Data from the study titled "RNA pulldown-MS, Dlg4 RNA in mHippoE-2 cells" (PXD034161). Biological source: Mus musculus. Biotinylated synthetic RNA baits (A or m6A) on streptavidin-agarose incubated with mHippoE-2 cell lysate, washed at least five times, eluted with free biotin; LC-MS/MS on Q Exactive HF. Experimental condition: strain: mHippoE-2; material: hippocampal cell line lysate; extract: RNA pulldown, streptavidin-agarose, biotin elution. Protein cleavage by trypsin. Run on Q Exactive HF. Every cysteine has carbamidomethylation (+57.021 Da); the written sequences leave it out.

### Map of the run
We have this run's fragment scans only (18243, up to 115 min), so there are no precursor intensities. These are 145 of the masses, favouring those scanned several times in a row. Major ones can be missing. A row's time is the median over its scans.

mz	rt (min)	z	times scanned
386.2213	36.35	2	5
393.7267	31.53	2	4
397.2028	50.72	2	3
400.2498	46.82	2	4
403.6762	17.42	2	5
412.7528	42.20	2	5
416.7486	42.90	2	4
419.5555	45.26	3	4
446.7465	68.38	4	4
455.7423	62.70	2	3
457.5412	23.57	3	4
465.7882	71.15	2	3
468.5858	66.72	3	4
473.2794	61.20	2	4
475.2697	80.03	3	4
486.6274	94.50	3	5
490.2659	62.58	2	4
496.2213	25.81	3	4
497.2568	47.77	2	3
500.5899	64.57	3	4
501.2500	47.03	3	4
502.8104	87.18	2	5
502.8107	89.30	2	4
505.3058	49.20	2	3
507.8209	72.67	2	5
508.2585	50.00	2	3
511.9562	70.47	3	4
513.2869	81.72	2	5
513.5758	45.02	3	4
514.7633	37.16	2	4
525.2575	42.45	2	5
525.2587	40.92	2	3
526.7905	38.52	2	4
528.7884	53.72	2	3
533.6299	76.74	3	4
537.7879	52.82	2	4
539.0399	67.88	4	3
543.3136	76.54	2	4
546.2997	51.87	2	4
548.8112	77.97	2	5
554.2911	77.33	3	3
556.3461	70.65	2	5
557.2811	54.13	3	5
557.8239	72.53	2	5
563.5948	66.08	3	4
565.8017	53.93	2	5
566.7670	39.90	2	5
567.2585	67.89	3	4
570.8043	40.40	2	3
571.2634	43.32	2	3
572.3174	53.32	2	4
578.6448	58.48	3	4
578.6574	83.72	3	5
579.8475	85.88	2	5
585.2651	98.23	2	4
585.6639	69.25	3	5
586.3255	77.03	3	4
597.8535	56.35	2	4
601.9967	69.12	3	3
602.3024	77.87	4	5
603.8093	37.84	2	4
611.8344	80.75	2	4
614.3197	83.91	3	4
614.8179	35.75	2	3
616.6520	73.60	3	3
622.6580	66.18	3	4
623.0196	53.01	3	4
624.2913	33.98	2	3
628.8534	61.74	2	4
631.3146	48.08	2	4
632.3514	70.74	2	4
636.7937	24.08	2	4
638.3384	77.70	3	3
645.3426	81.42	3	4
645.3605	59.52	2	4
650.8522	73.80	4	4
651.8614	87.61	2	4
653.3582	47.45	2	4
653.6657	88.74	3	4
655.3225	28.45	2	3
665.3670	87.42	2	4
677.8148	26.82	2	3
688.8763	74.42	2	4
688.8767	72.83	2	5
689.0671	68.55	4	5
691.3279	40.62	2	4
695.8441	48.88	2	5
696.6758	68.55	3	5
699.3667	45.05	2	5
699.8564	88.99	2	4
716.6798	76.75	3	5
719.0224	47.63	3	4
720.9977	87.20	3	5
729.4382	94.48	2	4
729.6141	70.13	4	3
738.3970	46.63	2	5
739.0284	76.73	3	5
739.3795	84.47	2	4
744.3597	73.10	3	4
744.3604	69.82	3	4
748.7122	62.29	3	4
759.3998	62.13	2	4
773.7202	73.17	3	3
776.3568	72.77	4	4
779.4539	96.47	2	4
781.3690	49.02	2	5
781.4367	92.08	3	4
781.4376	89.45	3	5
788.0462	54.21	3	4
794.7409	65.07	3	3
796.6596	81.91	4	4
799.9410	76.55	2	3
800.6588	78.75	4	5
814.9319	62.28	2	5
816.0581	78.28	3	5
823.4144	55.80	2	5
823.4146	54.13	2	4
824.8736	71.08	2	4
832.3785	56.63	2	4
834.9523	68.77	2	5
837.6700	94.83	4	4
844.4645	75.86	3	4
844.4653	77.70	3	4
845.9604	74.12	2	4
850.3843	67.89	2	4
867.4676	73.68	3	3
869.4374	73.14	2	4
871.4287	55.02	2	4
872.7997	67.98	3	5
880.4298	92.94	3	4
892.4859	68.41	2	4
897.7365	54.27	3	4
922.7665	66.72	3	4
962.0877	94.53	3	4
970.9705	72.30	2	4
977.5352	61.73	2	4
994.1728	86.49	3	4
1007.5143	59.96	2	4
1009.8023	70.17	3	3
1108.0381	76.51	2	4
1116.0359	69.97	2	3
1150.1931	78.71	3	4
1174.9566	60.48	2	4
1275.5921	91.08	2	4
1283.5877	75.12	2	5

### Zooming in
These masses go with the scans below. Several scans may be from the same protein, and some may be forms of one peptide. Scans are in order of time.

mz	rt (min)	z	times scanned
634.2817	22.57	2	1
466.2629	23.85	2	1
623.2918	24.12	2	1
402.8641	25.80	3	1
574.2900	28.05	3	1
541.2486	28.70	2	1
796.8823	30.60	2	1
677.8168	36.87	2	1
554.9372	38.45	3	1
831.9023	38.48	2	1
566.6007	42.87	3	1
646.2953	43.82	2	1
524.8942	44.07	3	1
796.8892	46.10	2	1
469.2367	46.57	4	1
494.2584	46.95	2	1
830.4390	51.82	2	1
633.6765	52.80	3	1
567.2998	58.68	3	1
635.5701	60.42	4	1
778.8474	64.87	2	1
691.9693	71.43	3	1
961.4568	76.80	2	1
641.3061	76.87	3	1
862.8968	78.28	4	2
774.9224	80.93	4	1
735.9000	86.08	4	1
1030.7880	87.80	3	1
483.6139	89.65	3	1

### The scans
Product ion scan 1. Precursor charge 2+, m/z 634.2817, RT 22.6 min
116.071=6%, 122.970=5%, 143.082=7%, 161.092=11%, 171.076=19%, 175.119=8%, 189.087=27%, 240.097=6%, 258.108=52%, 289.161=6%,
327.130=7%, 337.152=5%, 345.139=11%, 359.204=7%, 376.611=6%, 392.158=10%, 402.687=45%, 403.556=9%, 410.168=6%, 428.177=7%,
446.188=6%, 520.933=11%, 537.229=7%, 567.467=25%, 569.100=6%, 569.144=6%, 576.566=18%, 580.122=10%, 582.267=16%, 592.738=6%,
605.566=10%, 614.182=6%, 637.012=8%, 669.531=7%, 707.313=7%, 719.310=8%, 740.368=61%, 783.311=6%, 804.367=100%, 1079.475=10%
Peptide: STSSTPGM(+15.99)GSPSR
Confidence in the match: 90%
From: Liprin-beta-1 (Ppfibp1, Q8C8U0)
Peak identities: 175.119 is y1+ +R, 359.204 is y3+ +PS, 707.313 is y7+, 804.367 is y8+ +P, 402.687 is y8++, 1079.475 is y11+ +SST, 189.087 is b2+ +ST, 740.368 is y8-CH4SO+, 171.076 is b2-H2O+, 258.108 is b3-H2O+, 345.139 is b4-H2O+, 446.188 is b5-H2O+, 161.092 is a2+

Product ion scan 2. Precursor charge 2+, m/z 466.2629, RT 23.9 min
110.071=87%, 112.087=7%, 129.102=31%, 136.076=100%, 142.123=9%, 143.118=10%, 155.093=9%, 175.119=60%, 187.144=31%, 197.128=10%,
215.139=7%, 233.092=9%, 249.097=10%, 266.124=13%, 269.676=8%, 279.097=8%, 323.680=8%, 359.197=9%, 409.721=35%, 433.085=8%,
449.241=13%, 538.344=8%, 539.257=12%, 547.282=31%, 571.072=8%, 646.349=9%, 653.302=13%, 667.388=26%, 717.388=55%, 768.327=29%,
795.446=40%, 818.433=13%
Peptide: LTAVEKDR
Confidence in the match: 99%
From: Liprin-beta-1 (Ppfibp1, Q8C8U0)
Peak identities: 175.119 is y1+ +R, 547.282 is y4+ +EKD, 646.349 is y5+ +V, 323.680 is y5++, 717.388 is y6+ +A, 359.197 is y6++, 818.433 is y7+ +T, 409.721 is y7++, 215.139 is b2+ +LT, 197.128 is b2-H2O+, 187.144 is a2+, 112.087 is imm(R-NH3)

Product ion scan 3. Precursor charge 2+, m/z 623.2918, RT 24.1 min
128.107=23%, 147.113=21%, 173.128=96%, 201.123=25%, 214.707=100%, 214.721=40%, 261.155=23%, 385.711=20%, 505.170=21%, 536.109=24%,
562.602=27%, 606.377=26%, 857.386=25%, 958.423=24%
Peptide: VTSTTNM(+15.99)AYNK
Confidence in the match: 99%
From: PDZ and LIM domain protein 5 (Pdlim5, Q8CI51)
Peak identities: 147.113 is y1+ +K, 261.155 is y2+ +N, 857.386 is y7+, 958.423 is y8+ +T, 201.123 is b2+ +VT, 173.128 is a2+

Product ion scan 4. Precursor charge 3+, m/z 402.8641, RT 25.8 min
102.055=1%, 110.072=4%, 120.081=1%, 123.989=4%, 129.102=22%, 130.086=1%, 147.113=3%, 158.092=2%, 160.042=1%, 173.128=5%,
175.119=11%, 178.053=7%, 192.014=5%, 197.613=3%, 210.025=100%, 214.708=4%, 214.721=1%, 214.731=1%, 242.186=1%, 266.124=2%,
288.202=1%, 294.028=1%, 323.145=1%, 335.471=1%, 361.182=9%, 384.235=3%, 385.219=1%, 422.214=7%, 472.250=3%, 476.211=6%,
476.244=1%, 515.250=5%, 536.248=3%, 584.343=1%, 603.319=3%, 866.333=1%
Peptide: LKVNEM(+15.99)DGER
Confidence in the match: 90%
From: Liprin-beta-1 (Ppfibp1, Q8C8U0)
Peak identities: 175.119 is y1+ +R, 361.182 is y3+ +GE, 476.211 is y4+ +D, 866.333 is y7+ +NEM(+15.99), 242.186 is b2+ +LK, 584.343 is b5+ +VNE, 158.092 is y1-NH3+, 102.055 is imm(E)

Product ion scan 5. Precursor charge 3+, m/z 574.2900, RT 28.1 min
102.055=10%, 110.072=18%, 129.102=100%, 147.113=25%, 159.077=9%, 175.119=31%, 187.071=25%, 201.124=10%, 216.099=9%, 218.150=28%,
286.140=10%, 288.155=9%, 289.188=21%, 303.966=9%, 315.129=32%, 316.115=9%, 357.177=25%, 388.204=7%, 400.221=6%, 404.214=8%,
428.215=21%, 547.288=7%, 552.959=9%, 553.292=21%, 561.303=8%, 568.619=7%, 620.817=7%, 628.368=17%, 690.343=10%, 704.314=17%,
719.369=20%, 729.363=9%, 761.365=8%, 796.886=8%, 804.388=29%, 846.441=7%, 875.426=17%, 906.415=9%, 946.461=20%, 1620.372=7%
Peptide: KAVESLM(+15.99)AANEEKER
Confidence in the match: 99%
From: Liprin-beta-1 (Ppfibp1, Q8C8U0)
Peak identities: 175.119 is y1+ +R, 561.303 is y4+ +EKE, 690.343 is y5+ +E, 804.388 is y6+ +N, 875.426 is y7+ +A, 946.461 is y8+ +A, 761.365 is y13++, 796.886 is y14++ +A, 628.368 is b6+, 388.204 is b7++ +M(+15.99), 846.441 is b8+ +A, 729.363 is y13-CH4SO++, 552.959 is precursor-CH4SO+++, 568.619 is precursor-NH3+++, 315.129 is int ANE, 102.055 is imm(E)

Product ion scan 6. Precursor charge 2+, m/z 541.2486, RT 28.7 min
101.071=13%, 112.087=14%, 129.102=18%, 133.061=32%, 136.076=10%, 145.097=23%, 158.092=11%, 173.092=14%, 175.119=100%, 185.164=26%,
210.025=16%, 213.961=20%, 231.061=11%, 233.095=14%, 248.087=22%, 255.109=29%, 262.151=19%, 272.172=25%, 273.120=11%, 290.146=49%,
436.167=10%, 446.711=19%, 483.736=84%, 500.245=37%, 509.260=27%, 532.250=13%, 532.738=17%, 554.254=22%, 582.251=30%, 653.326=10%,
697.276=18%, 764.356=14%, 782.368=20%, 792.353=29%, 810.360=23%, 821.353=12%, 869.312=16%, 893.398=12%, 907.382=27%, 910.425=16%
Peptide: DRLDYEDR
Confidence in the match: 99%
From: Liprin-beta-1 (Ppfibp1, Q8C8U0)
Peak identities: 175.119 is y1+ +R, 290.146 is y2+ +D, 582.251 is y4+ +YE, 697.276 is y5+ +D, 810.360 is y6+ +L, 483.736 is y7++ +R, 500.245 is b4+, 792.353 is b6+ +YE, 907.382 is b7+ +D, 158.092 is y1-NH3+, 273.120 is y2-NH3+, 255.109 is b2-NH3+, 764.356 is a6+, 532.738 is precursor-NH3++, 112.087 is imm(R-NH3), 136.076 is imm(Y)
Probably mixed in: TAQEVDTYR, charge 2, m/z 541.76; its peaks: 173.092 is b2+, 554.254 is y4+, 653.326 is y5+, 782.368 is y6+, 910.425 is y7+

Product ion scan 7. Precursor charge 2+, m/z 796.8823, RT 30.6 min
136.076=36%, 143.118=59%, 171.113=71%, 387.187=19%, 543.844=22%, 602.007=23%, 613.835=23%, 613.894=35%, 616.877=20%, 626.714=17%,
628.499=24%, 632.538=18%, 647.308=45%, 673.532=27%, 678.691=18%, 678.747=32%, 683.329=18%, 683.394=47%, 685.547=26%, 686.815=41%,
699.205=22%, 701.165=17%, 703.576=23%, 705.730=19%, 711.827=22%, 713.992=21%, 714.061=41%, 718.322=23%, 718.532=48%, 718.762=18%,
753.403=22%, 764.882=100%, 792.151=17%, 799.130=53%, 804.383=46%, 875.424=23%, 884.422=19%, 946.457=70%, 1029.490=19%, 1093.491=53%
Relative to scan 5, this peptide measures about 128.10 Da lighter. Shared peaks include that scan's y6+, y7+ and y8+.
Peptide: AVESLM(+15.99)AANEEKER
Confidence in the match: 90%
From: Liprin-beta-1 (Ppfibp1, Q8C8U0)
Peak identities: 804.383 is y6+, 875.424 is y7+ +A, 946.457 is y8+ +A, 1093.491 is y9+ +M(+15.99), 711.827 is y12++ +ESL, 171.113 is b2+ +AV, 387.187 is b4+ +ES, 647.308 is b6+ +LM(+15.99), 1029.490 is y9-CH4SO+, 143.118 is a2+, 764.882 is precursor-CH4SO++

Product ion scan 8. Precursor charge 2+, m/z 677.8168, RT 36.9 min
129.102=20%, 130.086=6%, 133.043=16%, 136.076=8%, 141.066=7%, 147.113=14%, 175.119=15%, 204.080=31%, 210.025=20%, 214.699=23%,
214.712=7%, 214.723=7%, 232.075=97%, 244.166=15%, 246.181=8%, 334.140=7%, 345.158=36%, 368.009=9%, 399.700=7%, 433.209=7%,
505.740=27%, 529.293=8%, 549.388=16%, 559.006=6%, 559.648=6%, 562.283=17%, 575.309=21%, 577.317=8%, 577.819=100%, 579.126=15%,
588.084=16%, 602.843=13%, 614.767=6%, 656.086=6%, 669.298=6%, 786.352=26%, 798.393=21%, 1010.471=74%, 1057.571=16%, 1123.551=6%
Peptide: CALPDHSCLGPK
Confidence in the match: 90%
From: rRNA N(6)-adenosine-methyltransferase ZCCHC4 (Zcchc4, Q8BKW4)
Peak identities: 147.113 is y1+ +K, 244.166 is y2+ +P, 798.393 is y7+, 399.700 is y7++, 1010.471 is y9+ +PD, 505.740 is y9++, 1123.551 is y10+ +L, 562.283 is y10++, 232.075 is b2+ +CA, 345.158 is b3+ +L, 129.102 is y1-H2O+, 130.086 is y1-NH3+, 133.043 is a1+, 204.080 is a2+, 669.298 is precursor-NH3++

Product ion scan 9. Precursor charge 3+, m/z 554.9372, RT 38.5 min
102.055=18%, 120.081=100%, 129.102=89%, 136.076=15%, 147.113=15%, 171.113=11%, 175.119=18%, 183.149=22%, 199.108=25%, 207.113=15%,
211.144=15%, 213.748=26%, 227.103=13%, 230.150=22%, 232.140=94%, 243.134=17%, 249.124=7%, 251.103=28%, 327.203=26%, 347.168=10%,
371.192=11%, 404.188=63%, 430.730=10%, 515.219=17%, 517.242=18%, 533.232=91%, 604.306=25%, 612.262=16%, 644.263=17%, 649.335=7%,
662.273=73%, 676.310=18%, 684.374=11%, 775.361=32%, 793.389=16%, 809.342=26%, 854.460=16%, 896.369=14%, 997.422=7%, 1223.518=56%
Peptide: LPTKPETSFEEGDGR
Confidence in the match: 99%
From: Liprin-beta-1 (Ppfibp1, Q8C8U0)
Peak identities: 175.119 is y1+ +R, 232.140 is y2+ +G, 347.168 is y3+ +D, 404.188 is y4+ +G, 533.232 is y5+ +E, 662.273 is y6+ +E, 809.342 is y7+ +F, 896.369 is y8+ +S, 997.422 is y9+ +T, 1223.518 is y11+ +PE, 612.262 is y11++, 676.310 is y12++ +K, 775.361 is y14++ +PT, 517.242 is y14+++, 211.144 is b2+ +LP, 854.460 is b8+, 515.219 is y5-H2O+, 644.263 is y6-H2O+, 183.149 is a2+, 171.113 is int PT-CO, 199.108 is int PT, 227.103 is int PE, 230.150 is int TK, 327.203 is int PTK, 102.055 is imm(E), 120.081 is imm(F)

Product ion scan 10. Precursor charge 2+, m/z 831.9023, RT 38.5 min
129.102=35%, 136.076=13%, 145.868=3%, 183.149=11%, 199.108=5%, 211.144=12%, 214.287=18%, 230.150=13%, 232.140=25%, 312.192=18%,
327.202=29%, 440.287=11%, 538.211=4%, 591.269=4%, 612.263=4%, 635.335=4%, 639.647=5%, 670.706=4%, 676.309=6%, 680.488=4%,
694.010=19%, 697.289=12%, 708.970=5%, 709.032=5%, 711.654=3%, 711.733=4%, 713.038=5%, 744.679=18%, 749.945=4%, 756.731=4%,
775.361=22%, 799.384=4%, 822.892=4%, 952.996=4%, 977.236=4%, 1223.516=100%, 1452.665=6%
The same neutral mass as scan 9, at another charge and at about the same time. The peaks in common include scan 9's b2+, y2+, y11+, y11++, y12++ and y14++.
Peptide: LPTKPETSFEEGDGR
Confidence in the match: 90%
From: Liprin-beta-1 (Ppfibp1, Q8C8U0)
Peak identities: 232.140 is y2+ +GR, 1223.516 is y11+, 612.263 is y11++, 676.309 is y12++ +K, 1452.665 is y13+ +T, 775.361 is y14++ +P, 211.144 is b2+ +LP, 312.192 is b3+ +T, 440.287 is b4+ +K, 183.149 is a2+, 822.892 is precursor-H2O++, 199.108 is int PT, 230.150 is int TK, 327.202 is int PTK

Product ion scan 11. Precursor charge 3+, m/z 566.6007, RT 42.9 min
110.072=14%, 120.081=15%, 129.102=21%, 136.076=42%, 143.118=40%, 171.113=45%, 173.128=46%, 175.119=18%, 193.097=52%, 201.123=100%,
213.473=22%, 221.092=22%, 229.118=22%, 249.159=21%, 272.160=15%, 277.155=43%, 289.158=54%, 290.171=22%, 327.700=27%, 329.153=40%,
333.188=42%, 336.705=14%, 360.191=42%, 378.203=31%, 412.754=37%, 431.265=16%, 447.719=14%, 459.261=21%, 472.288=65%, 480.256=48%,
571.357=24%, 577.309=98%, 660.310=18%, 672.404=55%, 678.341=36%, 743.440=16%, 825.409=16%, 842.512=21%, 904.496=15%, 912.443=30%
Peptide: VPGHEASVDDNPFGTR
Confidence in the match: 90%
From: Liprin-beta-1 (Ppfibp1, Q8C8U0)
Peak identities: 175.119 is y1+ +R, 333.188 is y3+ +GT, 480.256 is y4+ +F, 577.309 is y5+ +P, 289.158 is y5++, 660.310 is b7-H2O+, 110.072 is imm(H), 120.081 is imm(F)

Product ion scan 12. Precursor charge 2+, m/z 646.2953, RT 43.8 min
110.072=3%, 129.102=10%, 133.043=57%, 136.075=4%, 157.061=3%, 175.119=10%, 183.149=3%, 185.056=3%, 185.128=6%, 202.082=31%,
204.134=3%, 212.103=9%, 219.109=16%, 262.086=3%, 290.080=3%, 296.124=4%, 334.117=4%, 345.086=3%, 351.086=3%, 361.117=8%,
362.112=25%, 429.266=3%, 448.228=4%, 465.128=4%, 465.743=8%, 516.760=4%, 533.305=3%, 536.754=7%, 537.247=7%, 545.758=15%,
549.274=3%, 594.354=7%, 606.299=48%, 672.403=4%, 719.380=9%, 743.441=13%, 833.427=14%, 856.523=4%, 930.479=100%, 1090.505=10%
Peptide: SNCPNIGTSWR
Confidence in the match: 99%
From: rRNA N(6)-adenosine-methyltransferase ZCCHC4 (Zcchc4, Q8BKW4)
Peak identities: 175.119 is y1+ +R, 448.228 is y3+ +SW, 549.274 is y4+ +T, 606.299 is y5+ +G, 719.380 is y6+ +I, 833.427 is y7+ +N, 930.479 is y8+ +P, 465.743 is y8++, 1090.505 is y9+ +C, 545.758 is y9++, 202.082 is b2+ +SN, 362.112 is b3+ +C, 536.754 is y9-H2O++, 537.247 is y9-NH3++, 185.056 is b2-NH3+, 345.086 is b3-NH3+, 334.117 is a3+, 212.103 is int PN, 133.043 is imm(C(cam))

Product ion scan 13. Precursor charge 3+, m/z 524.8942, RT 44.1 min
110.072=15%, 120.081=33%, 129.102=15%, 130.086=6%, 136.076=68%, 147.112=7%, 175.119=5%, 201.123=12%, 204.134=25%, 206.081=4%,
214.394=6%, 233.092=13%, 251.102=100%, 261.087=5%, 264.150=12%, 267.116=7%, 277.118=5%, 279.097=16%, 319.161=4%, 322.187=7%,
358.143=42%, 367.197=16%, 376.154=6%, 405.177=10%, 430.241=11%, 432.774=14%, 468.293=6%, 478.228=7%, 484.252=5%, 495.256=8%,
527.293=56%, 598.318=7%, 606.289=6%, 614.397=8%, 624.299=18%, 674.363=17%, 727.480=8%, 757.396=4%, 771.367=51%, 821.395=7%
Peptide: YNM(+15.99)FNHHFFDGK
Confidence in the match: 90%
From: rRNA N(6)-adenosine-methyltransferase ZCCHC4 (Zcchc4, Q8BKW4)
Peak identities: 147.112 is y1+ +K, 204.134 is y2+ +G, 319.161 is y3+ +D, 129.102 is y1-H2O+, 130.086 is y1-NH3+, 261.087 is b2-NH3+, 110.072 is imm(H), 120.081 is imm(F), 136.076 is imm(Y)
Probably mixed in: DYFEQYGK, charge 2, m/z 525.23; its peaks: 279.097 is b2+, 367.197 is y3+, 495.256 is y4+, 624.299 is y5+, 771.367 is y6+

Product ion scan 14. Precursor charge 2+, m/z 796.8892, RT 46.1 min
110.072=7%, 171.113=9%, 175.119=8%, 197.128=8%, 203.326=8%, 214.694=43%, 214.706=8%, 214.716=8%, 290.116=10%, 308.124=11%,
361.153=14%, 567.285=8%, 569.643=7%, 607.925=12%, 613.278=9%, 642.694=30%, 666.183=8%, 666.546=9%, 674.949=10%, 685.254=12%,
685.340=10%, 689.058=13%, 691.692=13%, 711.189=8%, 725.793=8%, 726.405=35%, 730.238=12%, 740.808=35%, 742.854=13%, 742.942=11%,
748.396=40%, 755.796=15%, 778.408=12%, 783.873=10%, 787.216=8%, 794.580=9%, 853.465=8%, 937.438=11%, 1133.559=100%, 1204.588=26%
Peptide: VAAM(+15.99)APVTAEGFQER
Confidence in the match: 90%
From: Cytoplasmic 60S subunit biogenesis factor ZNF622 (Znf622, Q91VY9)
Peak identities: 175.119 is y1+ +R, 937.438 is y8+, 1133.559 is y10+ +PV, 567.285 is y10++, 1204.588 is y11+ +A, 171.113 is b2+ +VA, 290.116 is int AAM(+15.99), 361.153 is int AAM(+15.99)A

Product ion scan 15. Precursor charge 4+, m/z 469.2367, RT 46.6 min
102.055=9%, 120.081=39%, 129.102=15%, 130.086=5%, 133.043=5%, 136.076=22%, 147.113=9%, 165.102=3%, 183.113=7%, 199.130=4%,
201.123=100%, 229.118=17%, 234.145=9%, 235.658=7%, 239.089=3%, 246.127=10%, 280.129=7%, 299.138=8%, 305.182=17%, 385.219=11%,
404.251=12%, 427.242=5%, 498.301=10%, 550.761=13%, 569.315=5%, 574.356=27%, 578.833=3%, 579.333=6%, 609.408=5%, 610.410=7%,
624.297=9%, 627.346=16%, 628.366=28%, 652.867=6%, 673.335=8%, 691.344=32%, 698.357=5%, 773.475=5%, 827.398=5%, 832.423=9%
Peptide: IRDLEFCLEEHREK
Confidence in the match: 99%
From: Liprin-beta-1 (Ppfibp1, Q8C8U0)
Peak identities: 147.113 is y1+ +K, 569.315 is y4+ +HRE, 698.357 is y5+ +E, 827.398 is y6+ +E, 550.761 is y8++ +CL, 624.297 is y9++ +F, 385.219 is b3+ +IRD, 498.301 is b4+ +L, 627.346 is b5+ +E, 129.102 is y1-H2O+, 130.086 is y1-NH3+, 102.055 is imm(E), 120.081 is imm(F), 133.043 is imm(C(cam))

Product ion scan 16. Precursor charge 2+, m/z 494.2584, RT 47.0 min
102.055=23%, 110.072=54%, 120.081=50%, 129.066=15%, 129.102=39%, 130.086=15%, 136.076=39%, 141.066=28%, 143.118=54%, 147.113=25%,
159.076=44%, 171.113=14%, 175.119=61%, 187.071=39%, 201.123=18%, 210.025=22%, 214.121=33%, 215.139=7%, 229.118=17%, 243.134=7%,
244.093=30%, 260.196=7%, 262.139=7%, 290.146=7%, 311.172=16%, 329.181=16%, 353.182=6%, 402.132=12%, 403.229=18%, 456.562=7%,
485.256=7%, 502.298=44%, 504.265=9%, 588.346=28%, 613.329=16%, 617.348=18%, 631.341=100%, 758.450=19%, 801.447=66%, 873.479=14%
Peptide: GEGIEVLDR
Confidence in the match: 99%
From: Liprin-beta-1 (Ppfibp1, Q8C8U0)
Peak identities: 175.119 is y1+ +R, 290.146 is y2+ +D, 403.229 is y3+ +L, 502.298 is y4+ +V, 631.341 is y5+ +E, 801.447 is y7+ +GI, 187.071 is b2+ +GE, 244.093 is b3+ +G, 613.329 is y5-H2O+, 159.076 is a2+, 485.256 is precursor-H2O++, 143.118 is int GI-CO, 171.113 is int GI, 201.123 is int EV-CO, 215.139 is int IE-CO, 229.118 is int EV, 243.134 is int IE, 102.055 is imm(E)

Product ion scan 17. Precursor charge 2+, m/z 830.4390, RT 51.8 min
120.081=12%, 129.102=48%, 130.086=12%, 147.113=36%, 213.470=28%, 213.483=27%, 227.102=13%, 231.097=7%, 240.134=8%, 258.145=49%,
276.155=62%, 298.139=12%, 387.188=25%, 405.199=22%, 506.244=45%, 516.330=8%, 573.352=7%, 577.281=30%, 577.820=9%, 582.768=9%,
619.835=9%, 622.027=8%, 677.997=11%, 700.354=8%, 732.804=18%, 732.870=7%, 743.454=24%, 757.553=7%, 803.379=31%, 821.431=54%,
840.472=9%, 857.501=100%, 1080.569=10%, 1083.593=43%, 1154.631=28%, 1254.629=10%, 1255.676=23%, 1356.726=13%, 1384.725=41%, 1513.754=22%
Peptide: SGKRTASAPNLATEEK
Confidence in the match: 65%
Close rivals: SGKRTASAPNLAETEK (10%)
The peaks leave doubt about the order of one residue pair.
Peak identities, taking the likeliest candidate: 147.113 is y1+ +K, 276.155 is y2+ +E, 405.199 is y3+ +E, 506.244 is y4+ +T, 577.281 is y5+ +A, 1083.593 is b11+, 1154.631 is b12+ +A, 577.820 is b12++, 1255.676 is b13+ +T, 1384.725 is b14+ +E, 1513.754 is b15+ +E, 129.102 is y1-H2O+, 130.086 is y1-NH3+, 258.145 is y2-H2O+, 387.188 is y3-H2O+, 619.835 is b13-NH3++, 1356.726 is a14+, 821.431 is precursor-H2O++, 231.097 is int TE

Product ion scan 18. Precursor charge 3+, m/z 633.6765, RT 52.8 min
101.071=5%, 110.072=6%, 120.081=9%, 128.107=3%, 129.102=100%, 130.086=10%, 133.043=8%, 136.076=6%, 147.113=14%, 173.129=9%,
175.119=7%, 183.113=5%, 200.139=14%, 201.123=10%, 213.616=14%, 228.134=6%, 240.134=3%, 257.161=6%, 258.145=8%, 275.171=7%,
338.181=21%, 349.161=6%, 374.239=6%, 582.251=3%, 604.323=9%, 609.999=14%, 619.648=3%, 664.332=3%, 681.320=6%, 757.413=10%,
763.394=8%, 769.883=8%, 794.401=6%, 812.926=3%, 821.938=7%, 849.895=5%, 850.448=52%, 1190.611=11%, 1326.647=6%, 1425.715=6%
Peptide: AKGEGIEVLDRDIEVQK
Confidence in the match: 90%
From: Liprin-beta-1 (Ppfibp1, Q8C8U0)
Peak identities: 147.113 is y1+ +K, 275.171 is y2+ +Q, 374.239 is y3+ +V, 757.413 is y13++, 821.938 is y14++ +E, 850.448 is y15++ +G, 609.999 is y16+++ +K, 200.139 is b2+ +AK, 257.161 is b3+ +G, 763.394 is b14++, 812.926 is b15++ +V, 129.102 is y1-H2O+, 130.086 is y1-NH3+, 258.145 is y2-NH3+, 183.113 is b2-NH3+, 240.134 is b3-NH3+, 120.081 is b3-H2O++, 101.071 is imm(Q)
Probably mixed in: VTCPNHPDAILVEDYR, charge 3, m/z 633.64; its peaks: 175.119 is y1+, 201.123 is b2+, 338.181 is y2+, 582.251 is y4+, 681.320 is y5+, 794.401 is y6+, 1190.611 is y10+

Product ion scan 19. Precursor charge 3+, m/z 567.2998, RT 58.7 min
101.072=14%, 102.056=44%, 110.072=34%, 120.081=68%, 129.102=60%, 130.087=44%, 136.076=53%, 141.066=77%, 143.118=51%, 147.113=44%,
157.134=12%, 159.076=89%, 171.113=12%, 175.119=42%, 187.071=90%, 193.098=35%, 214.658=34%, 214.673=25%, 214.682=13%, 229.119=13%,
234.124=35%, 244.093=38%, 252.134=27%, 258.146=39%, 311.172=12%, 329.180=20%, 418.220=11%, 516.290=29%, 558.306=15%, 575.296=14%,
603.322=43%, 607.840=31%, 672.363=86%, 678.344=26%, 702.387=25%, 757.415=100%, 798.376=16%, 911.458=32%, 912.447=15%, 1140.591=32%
Peptide: GEGIEVLDRDIEVQK
Confidence in the match: 90%
From: Liprin-beta-1 (Ppfibp1, Q8C8U0)
Peak identities: 147.113 is y1+ +K, 558.306 is y9++, 607.840 is y10++ +V, 672.363 is y11++ +E, 757.415 is y13++ +GI, 187.071 is b2+ +GE, 244.093 is b3+ +G, 129.102 is y1-H2O+, 130.087 is y1-NH3+, 258.146 is y2-NH3+, 159.076 is a2+, 101.072 is imm(Q), 102.056 is imm(E)

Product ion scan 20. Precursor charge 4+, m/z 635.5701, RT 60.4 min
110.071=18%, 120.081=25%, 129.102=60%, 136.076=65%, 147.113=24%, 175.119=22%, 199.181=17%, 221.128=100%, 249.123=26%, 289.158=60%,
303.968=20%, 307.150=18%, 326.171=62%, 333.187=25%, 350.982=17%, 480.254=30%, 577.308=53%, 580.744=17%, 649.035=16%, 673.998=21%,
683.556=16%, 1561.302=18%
Against scan 11, this peptide measures about 841.47 Da heavier. The peaks in common include scan 11's y1+, y3+, y4+, y5+ and y5++.
Peptide: TFGTLPPKVPGHEASVDDNPFGTR
Confidence in the match: 90%
From: Liprin-beta-1 (Ppfibp1, Q8C8U0)
Peak identities: 175.119 is y1+ +R, 333.187 is y3+ +GT, 480.254 is y4+ +F, 577.308 is y5+ +P, 289.158 is y5++, 673.998 is y19+++, 249.123 is b2+ +TF, 221.128 is a2+, 110.071 is imm(H), 120.081 is imm(F)

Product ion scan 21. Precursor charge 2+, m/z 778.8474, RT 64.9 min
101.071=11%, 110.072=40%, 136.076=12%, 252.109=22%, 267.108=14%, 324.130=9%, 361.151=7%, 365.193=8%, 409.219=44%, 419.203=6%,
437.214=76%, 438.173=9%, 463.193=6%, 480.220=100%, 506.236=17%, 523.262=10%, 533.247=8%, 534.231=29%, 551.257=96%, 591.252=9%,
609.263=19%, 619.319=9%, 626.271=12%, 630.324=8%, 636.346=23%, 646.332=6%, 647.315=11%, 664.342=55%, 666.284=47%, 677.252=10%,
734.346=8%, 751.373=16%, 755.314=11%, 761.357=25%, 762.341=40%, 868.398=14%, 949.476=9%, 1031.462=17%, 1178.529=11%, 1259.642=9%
Peptide: YSQFYLEGSFCR
Confidence in the match: 90%
From: rRNA N(6)-adenosine-methyltransferase ZCCHC4 (Zcchc4, Q8BKW4)
Peak identities: 626.271 is y5+, 755.314 is y6+ +E, 868.398 is y7+ +L, 1031.462 is y8+ +Y, 1178.529 is y9+ +F, 361.151 is b3-H2O+, 101.071 is imm(Q), 136.076 is imm(Y)

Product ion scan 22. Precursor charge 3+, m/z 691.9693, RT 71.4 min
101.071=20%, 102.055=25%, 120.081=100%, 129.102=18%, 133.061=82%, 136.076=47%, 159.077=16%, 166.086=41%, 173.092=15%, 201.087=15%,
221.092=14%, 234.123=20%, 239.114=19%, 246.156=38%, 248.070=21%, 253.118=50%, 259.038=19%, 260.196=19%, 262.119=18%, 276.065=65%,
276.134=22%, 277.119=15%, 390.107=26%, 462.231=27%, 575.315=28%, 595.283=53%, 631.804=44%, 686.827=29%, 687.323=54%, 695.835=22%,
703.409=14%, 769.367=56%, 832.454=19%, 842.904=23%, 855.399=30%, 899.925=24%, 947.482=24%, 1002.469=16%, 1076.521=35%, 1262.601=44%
Peptide: DCNFFQWEDEKLSEAR
Confidence in the match: 99%
From: rRNA N(6)-adenosine-methyltransferase ZCCHC4 (Zcchc4, Q8BKW4)
Peak identities: 246.156 is y2+ +AR, 462.231 is y4+ +SE, 575.315 is y5+ +L, 703.409 is y6+ +K, 832.454 is y7+ +E, 947.482 is y8+ +D, 1076.521 is y9+ +E, 1262.601 is y10+ +W, 631.804 is y10++, 695.835 is y11++ +Q, 769.367 is y12++ +F, 842.904 is y13++ +F, 899.925 is y14++ +N, 276.065 is b2+ +DC, 390.107 is b3+ +N, 686.827 is y11-H2O++, 687.323 is y11-NH3++, 248.070 is a2+, 173.092 is int EA-CO, 201.087 is int EA, 234.123 is int NF-CO, 262.119 is int NF, 276.134 is int FQ, 101.071 is imm(Q), 102.055 is imm(E), 120.081 is imm(F)

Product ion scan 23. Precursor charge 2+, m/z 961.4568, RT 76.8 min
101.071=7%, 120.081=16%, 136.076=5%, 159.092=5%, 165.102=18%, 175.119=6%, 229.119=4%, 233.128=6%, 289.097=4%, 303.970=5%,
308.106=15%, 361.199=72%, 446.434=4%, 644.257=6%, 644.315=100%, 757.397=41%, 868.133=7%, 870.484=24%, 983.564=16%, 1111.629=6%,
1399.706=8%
Peptide: FCQSCQQLLLPADWR
Confidence in the match: 99%
From: rRNA N(6)-adenosine-methyltransferase ZCCHC4 (Zcchc4, Q8BKW4)
Peak identities: 175.119 is y1+ +R, 361.199 is y2+ +W, 644.315 is y5+ +PAD, 757.397 is y6+ +L, 870.484 is y7+ +L, 983.564 is y8+ +L, 1111.629 is y9+ +Q, 1399.706 is y11+ +CQ, 308.106 is b2+ +FC, 289.097 is int CQ, 101.071 is imm(Q), 120.081 is imm(F), 159.092 is imm(W)

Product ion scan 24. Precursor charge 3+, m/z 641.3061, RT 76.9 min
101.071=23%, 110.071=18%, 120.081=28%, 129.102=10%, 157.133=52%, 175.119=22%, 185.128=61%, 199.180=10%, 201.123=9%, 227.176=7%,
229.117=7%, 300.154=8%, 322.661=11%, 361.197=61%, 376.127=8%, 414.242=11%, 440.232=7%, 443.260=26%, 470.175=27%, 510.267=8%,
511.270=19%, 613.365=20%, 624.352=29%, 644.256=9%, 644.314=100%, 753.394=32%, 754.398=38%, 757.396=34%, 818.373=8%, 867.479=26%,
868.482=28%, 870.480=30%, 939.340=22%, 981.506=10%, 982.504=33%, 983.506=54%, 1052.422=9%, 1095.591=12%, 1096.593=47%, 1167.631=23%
Same neutral mass as scan 23, in a different charge state and at about the same time. Recurring here: that scan's y1+, y2+, y5+, y6+ and y7+.
Peptide: FCQSCQQLLLPADWR
Confidence in the match: 90%
From: rRNA N(6)-adenosine-methyltransferase ZCCHC4 (Zcchc4, Q8BKW4)
Peak identities: 175.119 is y1+ +R, 361.197 is y2+ +W, 644.314 is y5+ +PAD, 322.661 is y5++, 757.396 is y6+ +L, 870.480 is y7+ +L, 939.340 is b7+, 1052.422 is b8+ +L, 376.127 is int CQS, 101.071 is imm(Q), 120.081 is imm(F)

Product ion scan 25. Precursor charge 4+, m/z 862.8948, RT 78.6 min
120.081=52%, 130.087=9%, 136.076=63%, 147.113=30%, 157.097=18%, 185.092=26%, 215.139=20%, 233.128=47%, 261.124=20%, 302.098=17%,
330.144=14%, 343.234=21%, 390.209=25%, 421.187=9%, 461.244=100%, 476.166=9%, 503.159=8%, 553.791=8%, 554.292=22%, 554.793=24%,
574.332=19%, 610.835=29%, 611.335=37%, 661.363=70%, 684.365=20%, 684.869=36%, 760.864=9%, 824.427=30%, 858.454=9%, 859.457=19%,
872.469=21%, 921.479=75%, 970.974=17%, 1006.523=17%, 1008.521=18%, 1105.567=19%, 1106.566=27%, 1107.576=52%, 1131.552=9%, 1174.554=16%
Peptide: unknown

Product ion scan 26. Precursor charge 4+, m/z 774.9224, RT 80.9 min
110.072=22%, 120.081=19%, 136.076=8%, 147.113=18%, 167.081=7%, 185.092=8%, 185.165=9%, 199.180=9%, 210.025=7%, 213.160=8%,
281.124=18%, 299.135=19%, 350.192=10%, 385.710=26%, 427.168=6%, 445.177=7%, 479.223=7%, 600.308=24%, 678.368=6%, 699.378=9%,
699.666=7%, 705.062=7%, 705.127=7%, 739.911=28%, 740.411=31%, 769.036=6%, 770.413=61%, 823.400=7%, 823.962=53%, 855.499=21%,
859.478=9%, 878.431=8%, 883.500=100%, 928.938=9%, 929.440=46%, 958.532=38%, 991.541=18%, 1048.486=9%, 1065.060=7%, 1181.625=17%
Peptide: RASGVEVALPSNPTAPAPLCPHGPTLLFVK
Confidence in the match: 90%
From: rRNA N(6)-adenosine-methyltransferase ZCCHC4 (Zcchc4, Q8BKW4)
Peak identities: 147.113 is y1+ +K, 739.911 is y13++, 823.962 is y15++ +PA, 859.478 is y16++ +A, 958.532 is y18++ +PT, 600.308 is b6+, 699.378 is b7+ +V, 350.192 is b7++, 770.413 is b8+ +A, 385.710 is b8++, 883.500 is b9+ +L, 1181.625 is b12+ +PSN, 855.499 is a9+, 167.081 is int PS-H2O, 185.092 is int PS, 281.124 is int PSN-H2O, 299.135 is int PSN, 110.072 is imm(H), 120.081 is imm(F), 740.411 is y13++ isotope

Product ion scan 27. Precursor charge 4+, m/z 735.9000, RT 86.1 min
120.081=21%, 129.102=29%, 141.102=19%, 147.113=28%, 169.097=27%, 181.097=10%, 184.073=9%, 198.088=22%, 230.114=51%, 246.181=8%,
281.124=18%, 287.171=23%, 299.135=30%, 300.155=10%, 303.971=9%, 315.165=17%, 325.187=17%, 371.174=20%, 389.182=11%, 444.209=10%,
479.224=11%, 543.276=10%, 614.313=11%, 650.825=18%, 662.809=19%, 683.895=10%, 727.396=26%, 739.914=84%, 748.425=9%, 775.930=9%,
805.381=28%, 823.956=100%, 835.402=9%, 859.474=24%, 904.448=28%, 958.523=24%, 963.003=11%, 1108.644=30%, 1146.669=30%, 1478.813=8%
Against scan 26, this peptide measures about 156.09 Da lighter. The peaks in common include scan 26's y1+, y13++, y15++, y16++ and y18++. Shifted by that mass: that scan's b6+ to 444.209 (b5+ here), b7+ to 543.276 (b6+ here), b8+ to 614.313 (b7+ here), b9+ to 727.396 (b8+ here).
Peptide: ASGVEVALPSNPTAPAPLCPHGPTLLFVK
Confidence in the match: 90%
From: rRNA N(6)-adenosine-methyltransferase ZCCHC4 (Zcchc4, Q8BKW4)
Peak identities: 147.113 is y1+ +K, 246.181 is y2+ +V, 1108.644 is y10+, 1478.813 is y13+ +PLC, 739.914 is y13++, 823.956 is y15++ +PA, 859.474 is y16++ +A, 958.523 is y18++ +PT, 315.165 is b4+, 444.209 is b5+ +E, 543.276 is b6+ +V, 614.313 is b7+ +A, 727.396 is b8+ +L, 129.102 is y1-H2O+, 198.088 is b3-H2O+, 287.171 is a4+, 141.102 is int AP-CO, 169.097 is int AP, 281.124 is int PSN-H2O, 299.135 is int PSN, 300.155 is int EVA, 371.174 is int PLC, 120.081 is imm(F)

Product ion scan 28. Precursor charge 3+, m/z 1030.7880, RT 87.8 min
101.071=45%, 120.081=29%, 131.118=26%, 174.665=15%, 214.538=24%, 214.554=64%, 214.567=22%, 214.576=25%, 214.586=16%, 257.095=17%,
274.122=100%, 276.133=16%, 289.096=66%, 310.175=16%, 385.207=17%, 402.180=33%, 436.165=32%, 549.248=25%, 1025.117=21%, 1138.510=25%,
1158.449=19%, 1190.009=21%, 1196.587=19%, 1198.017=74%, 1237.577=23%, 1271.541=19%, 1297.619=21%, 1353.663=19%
Peptide: ICQFFPSFCM(+15.99)LDYQVDYDNHALYK
Confidence in the match: 90%
From: rRNA N(6)-adenosine-methyltransferase ZCCHC4 (Zcchc4, Q8BKW4)
Peak identities: 310.175 is y2+ +YK, 1138.510 is y9+, 1237.577 is y10+ +V, 1198.017 is y19++, 1271.541 is y20++ +F, 274.122 is b2+ +IC, 402.180 is b3+ +Q, 549.248 is b4+ +F, 1025.117 is precursor-NH3+++, 276.133 is int QF, 289.096 is int CQ, 436.165 is int CQF, 101.071 is imm(Q), 120.081 is imm(F)

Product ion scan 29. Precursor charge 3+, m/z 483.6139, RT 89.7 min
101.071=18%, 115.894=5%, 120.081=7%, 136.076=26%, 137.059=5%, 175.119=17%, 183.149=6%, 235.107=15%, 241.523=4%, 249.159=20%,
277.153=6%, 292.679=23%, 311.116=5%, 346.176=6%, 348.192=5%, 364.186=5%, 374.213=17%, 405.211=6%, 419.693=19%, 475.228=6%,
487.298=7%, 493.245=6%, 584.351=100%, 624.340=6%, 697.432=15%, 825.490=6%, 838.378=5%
Peptide: YLSFIQLPLAQR
Confidence in the match: 99%
From: rRNA N(6)-adenosine-methyltransferase ZCCHC4 (Zcchc4, Q8BKW4)
Peak identities: 175.119 is y1+ +R, 374.213 is y3+ +AQ, 487.298 is y4+ +L, 584.351 is y5+ +P, 292.679 is y5++, 697.432 is y6+ +L, 825.490 is y7+ +Q, 277.153 is b2+ +YL, 364.186 is b3+ +S, 624.340 is b5+ +FI, 346.176 is b3-H2O+, 493.245 is b4-H2O+, 249.159 is a2+, 235.107 is int SF, 348.192 is int LSF, 101.071 is imm(Q), 120.081 is imm(F), 136.076 is imm(Y)

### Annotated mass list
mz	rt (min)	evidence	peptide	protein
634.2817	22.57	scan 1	STSSTPGM(+15.99)GSPSR	Ppfibp1
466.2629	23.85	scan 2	LTAVEKDR	Ppfibp1
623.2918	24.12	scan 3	VTSTTNM(+15.99)AYNK	Pdlim5
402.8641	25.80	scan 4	LKVNEM(+15.99)DGER	Ppfibp1
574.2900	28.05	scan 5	KAVESLM(+15.99)AANEEKER	Ppfibp1
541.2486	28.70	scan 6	DRLDYEDR	Ppfibp1
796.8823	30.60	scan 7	AVESLM(+15.99)AANEEKER	Ppfibp1
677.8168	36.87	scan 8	CALPDHSCLGPK	Zcchc4
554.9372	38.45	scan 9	LPTKPETSFEEGDGR	Ppfibp1
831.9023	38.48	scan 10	LPTKPETSFEEGDGR	Ppfibp1
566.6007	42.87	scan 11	VPGHEASVDDNPFGTR	Ppfibp1
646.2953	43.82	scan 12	SNCPNIGTSWR	Zcchc4
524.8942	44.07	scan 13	YNM(+15.99)FNHHFFDGK	Zcchc4
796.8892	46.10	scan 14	VAAM(+15.99)APVTAEGFQER	Znf622
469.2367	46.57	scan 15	IRDLEFCLEEHREK	Ppfibp1
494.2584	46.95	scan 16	GEGIEVLDR	Ppfibp1
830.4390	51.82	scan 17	SGKRTASAPNLATEEK (uncertain)	-
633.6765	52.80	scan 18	AKGEGIEVLDRDIEVQK	Ppfibp1
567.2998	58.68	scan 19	GEGIEVLDRDIEVQK	Ppfibp1
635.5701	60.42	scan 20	TFGTLPPKVPGHEASVDDNPFGTR	Ppfibp1
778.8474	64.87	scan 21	YSQFYLEGSFCR	Zcchc4
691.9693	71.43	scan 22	DCNFFQWEDEKLSEAR	Zcchc4
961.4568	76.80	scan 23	FCQSCQQLLLPADWR	Zcchc4
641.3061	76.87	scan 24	FCQSCQQLLLPADWR	Zcchc4
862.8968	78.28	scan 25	unknown	-
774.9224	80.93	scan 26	RASGVEVALPSNPTAPAPLCPHGPTLLFVK	Zcchc4
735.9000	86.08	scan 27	ASGVEVALPSNPTAPAPLCPHGPTLLFVK	Zcchc4
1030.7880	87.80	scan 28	ICQFFPSFCM(+15.99)LDYQVDYDNHALYK	Zcchc4
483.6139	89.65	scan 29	YLSFIQLPLAQR	Zcchc4

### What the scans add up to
- Scans 1, 2, 4, 5, 6, 7, 9, 10, 11, 15, 16, 18, 19 and 20: 13 peptides of Liprin-beta-1 (Ppfibp1, Q8C8U0). These scans cover residues 134-147, 183-196, 212-221, 260-276, 279-293, 346-358, 396-410 and 456-479 of its 969 residues.
- Scans 8, 12, 13, 21, 22, 23, 24, 26, 27, 28 and 29: 10 peptides of rRNA N(6)-adenosine-methyltransferase ZCCHC4 (Zcchc4, Q8BKW4). These scans cover residues 20-49, 71-86, 110-121, 123-137, 228-251, 322-345, 429-440 and 454-464 of its 512 residues.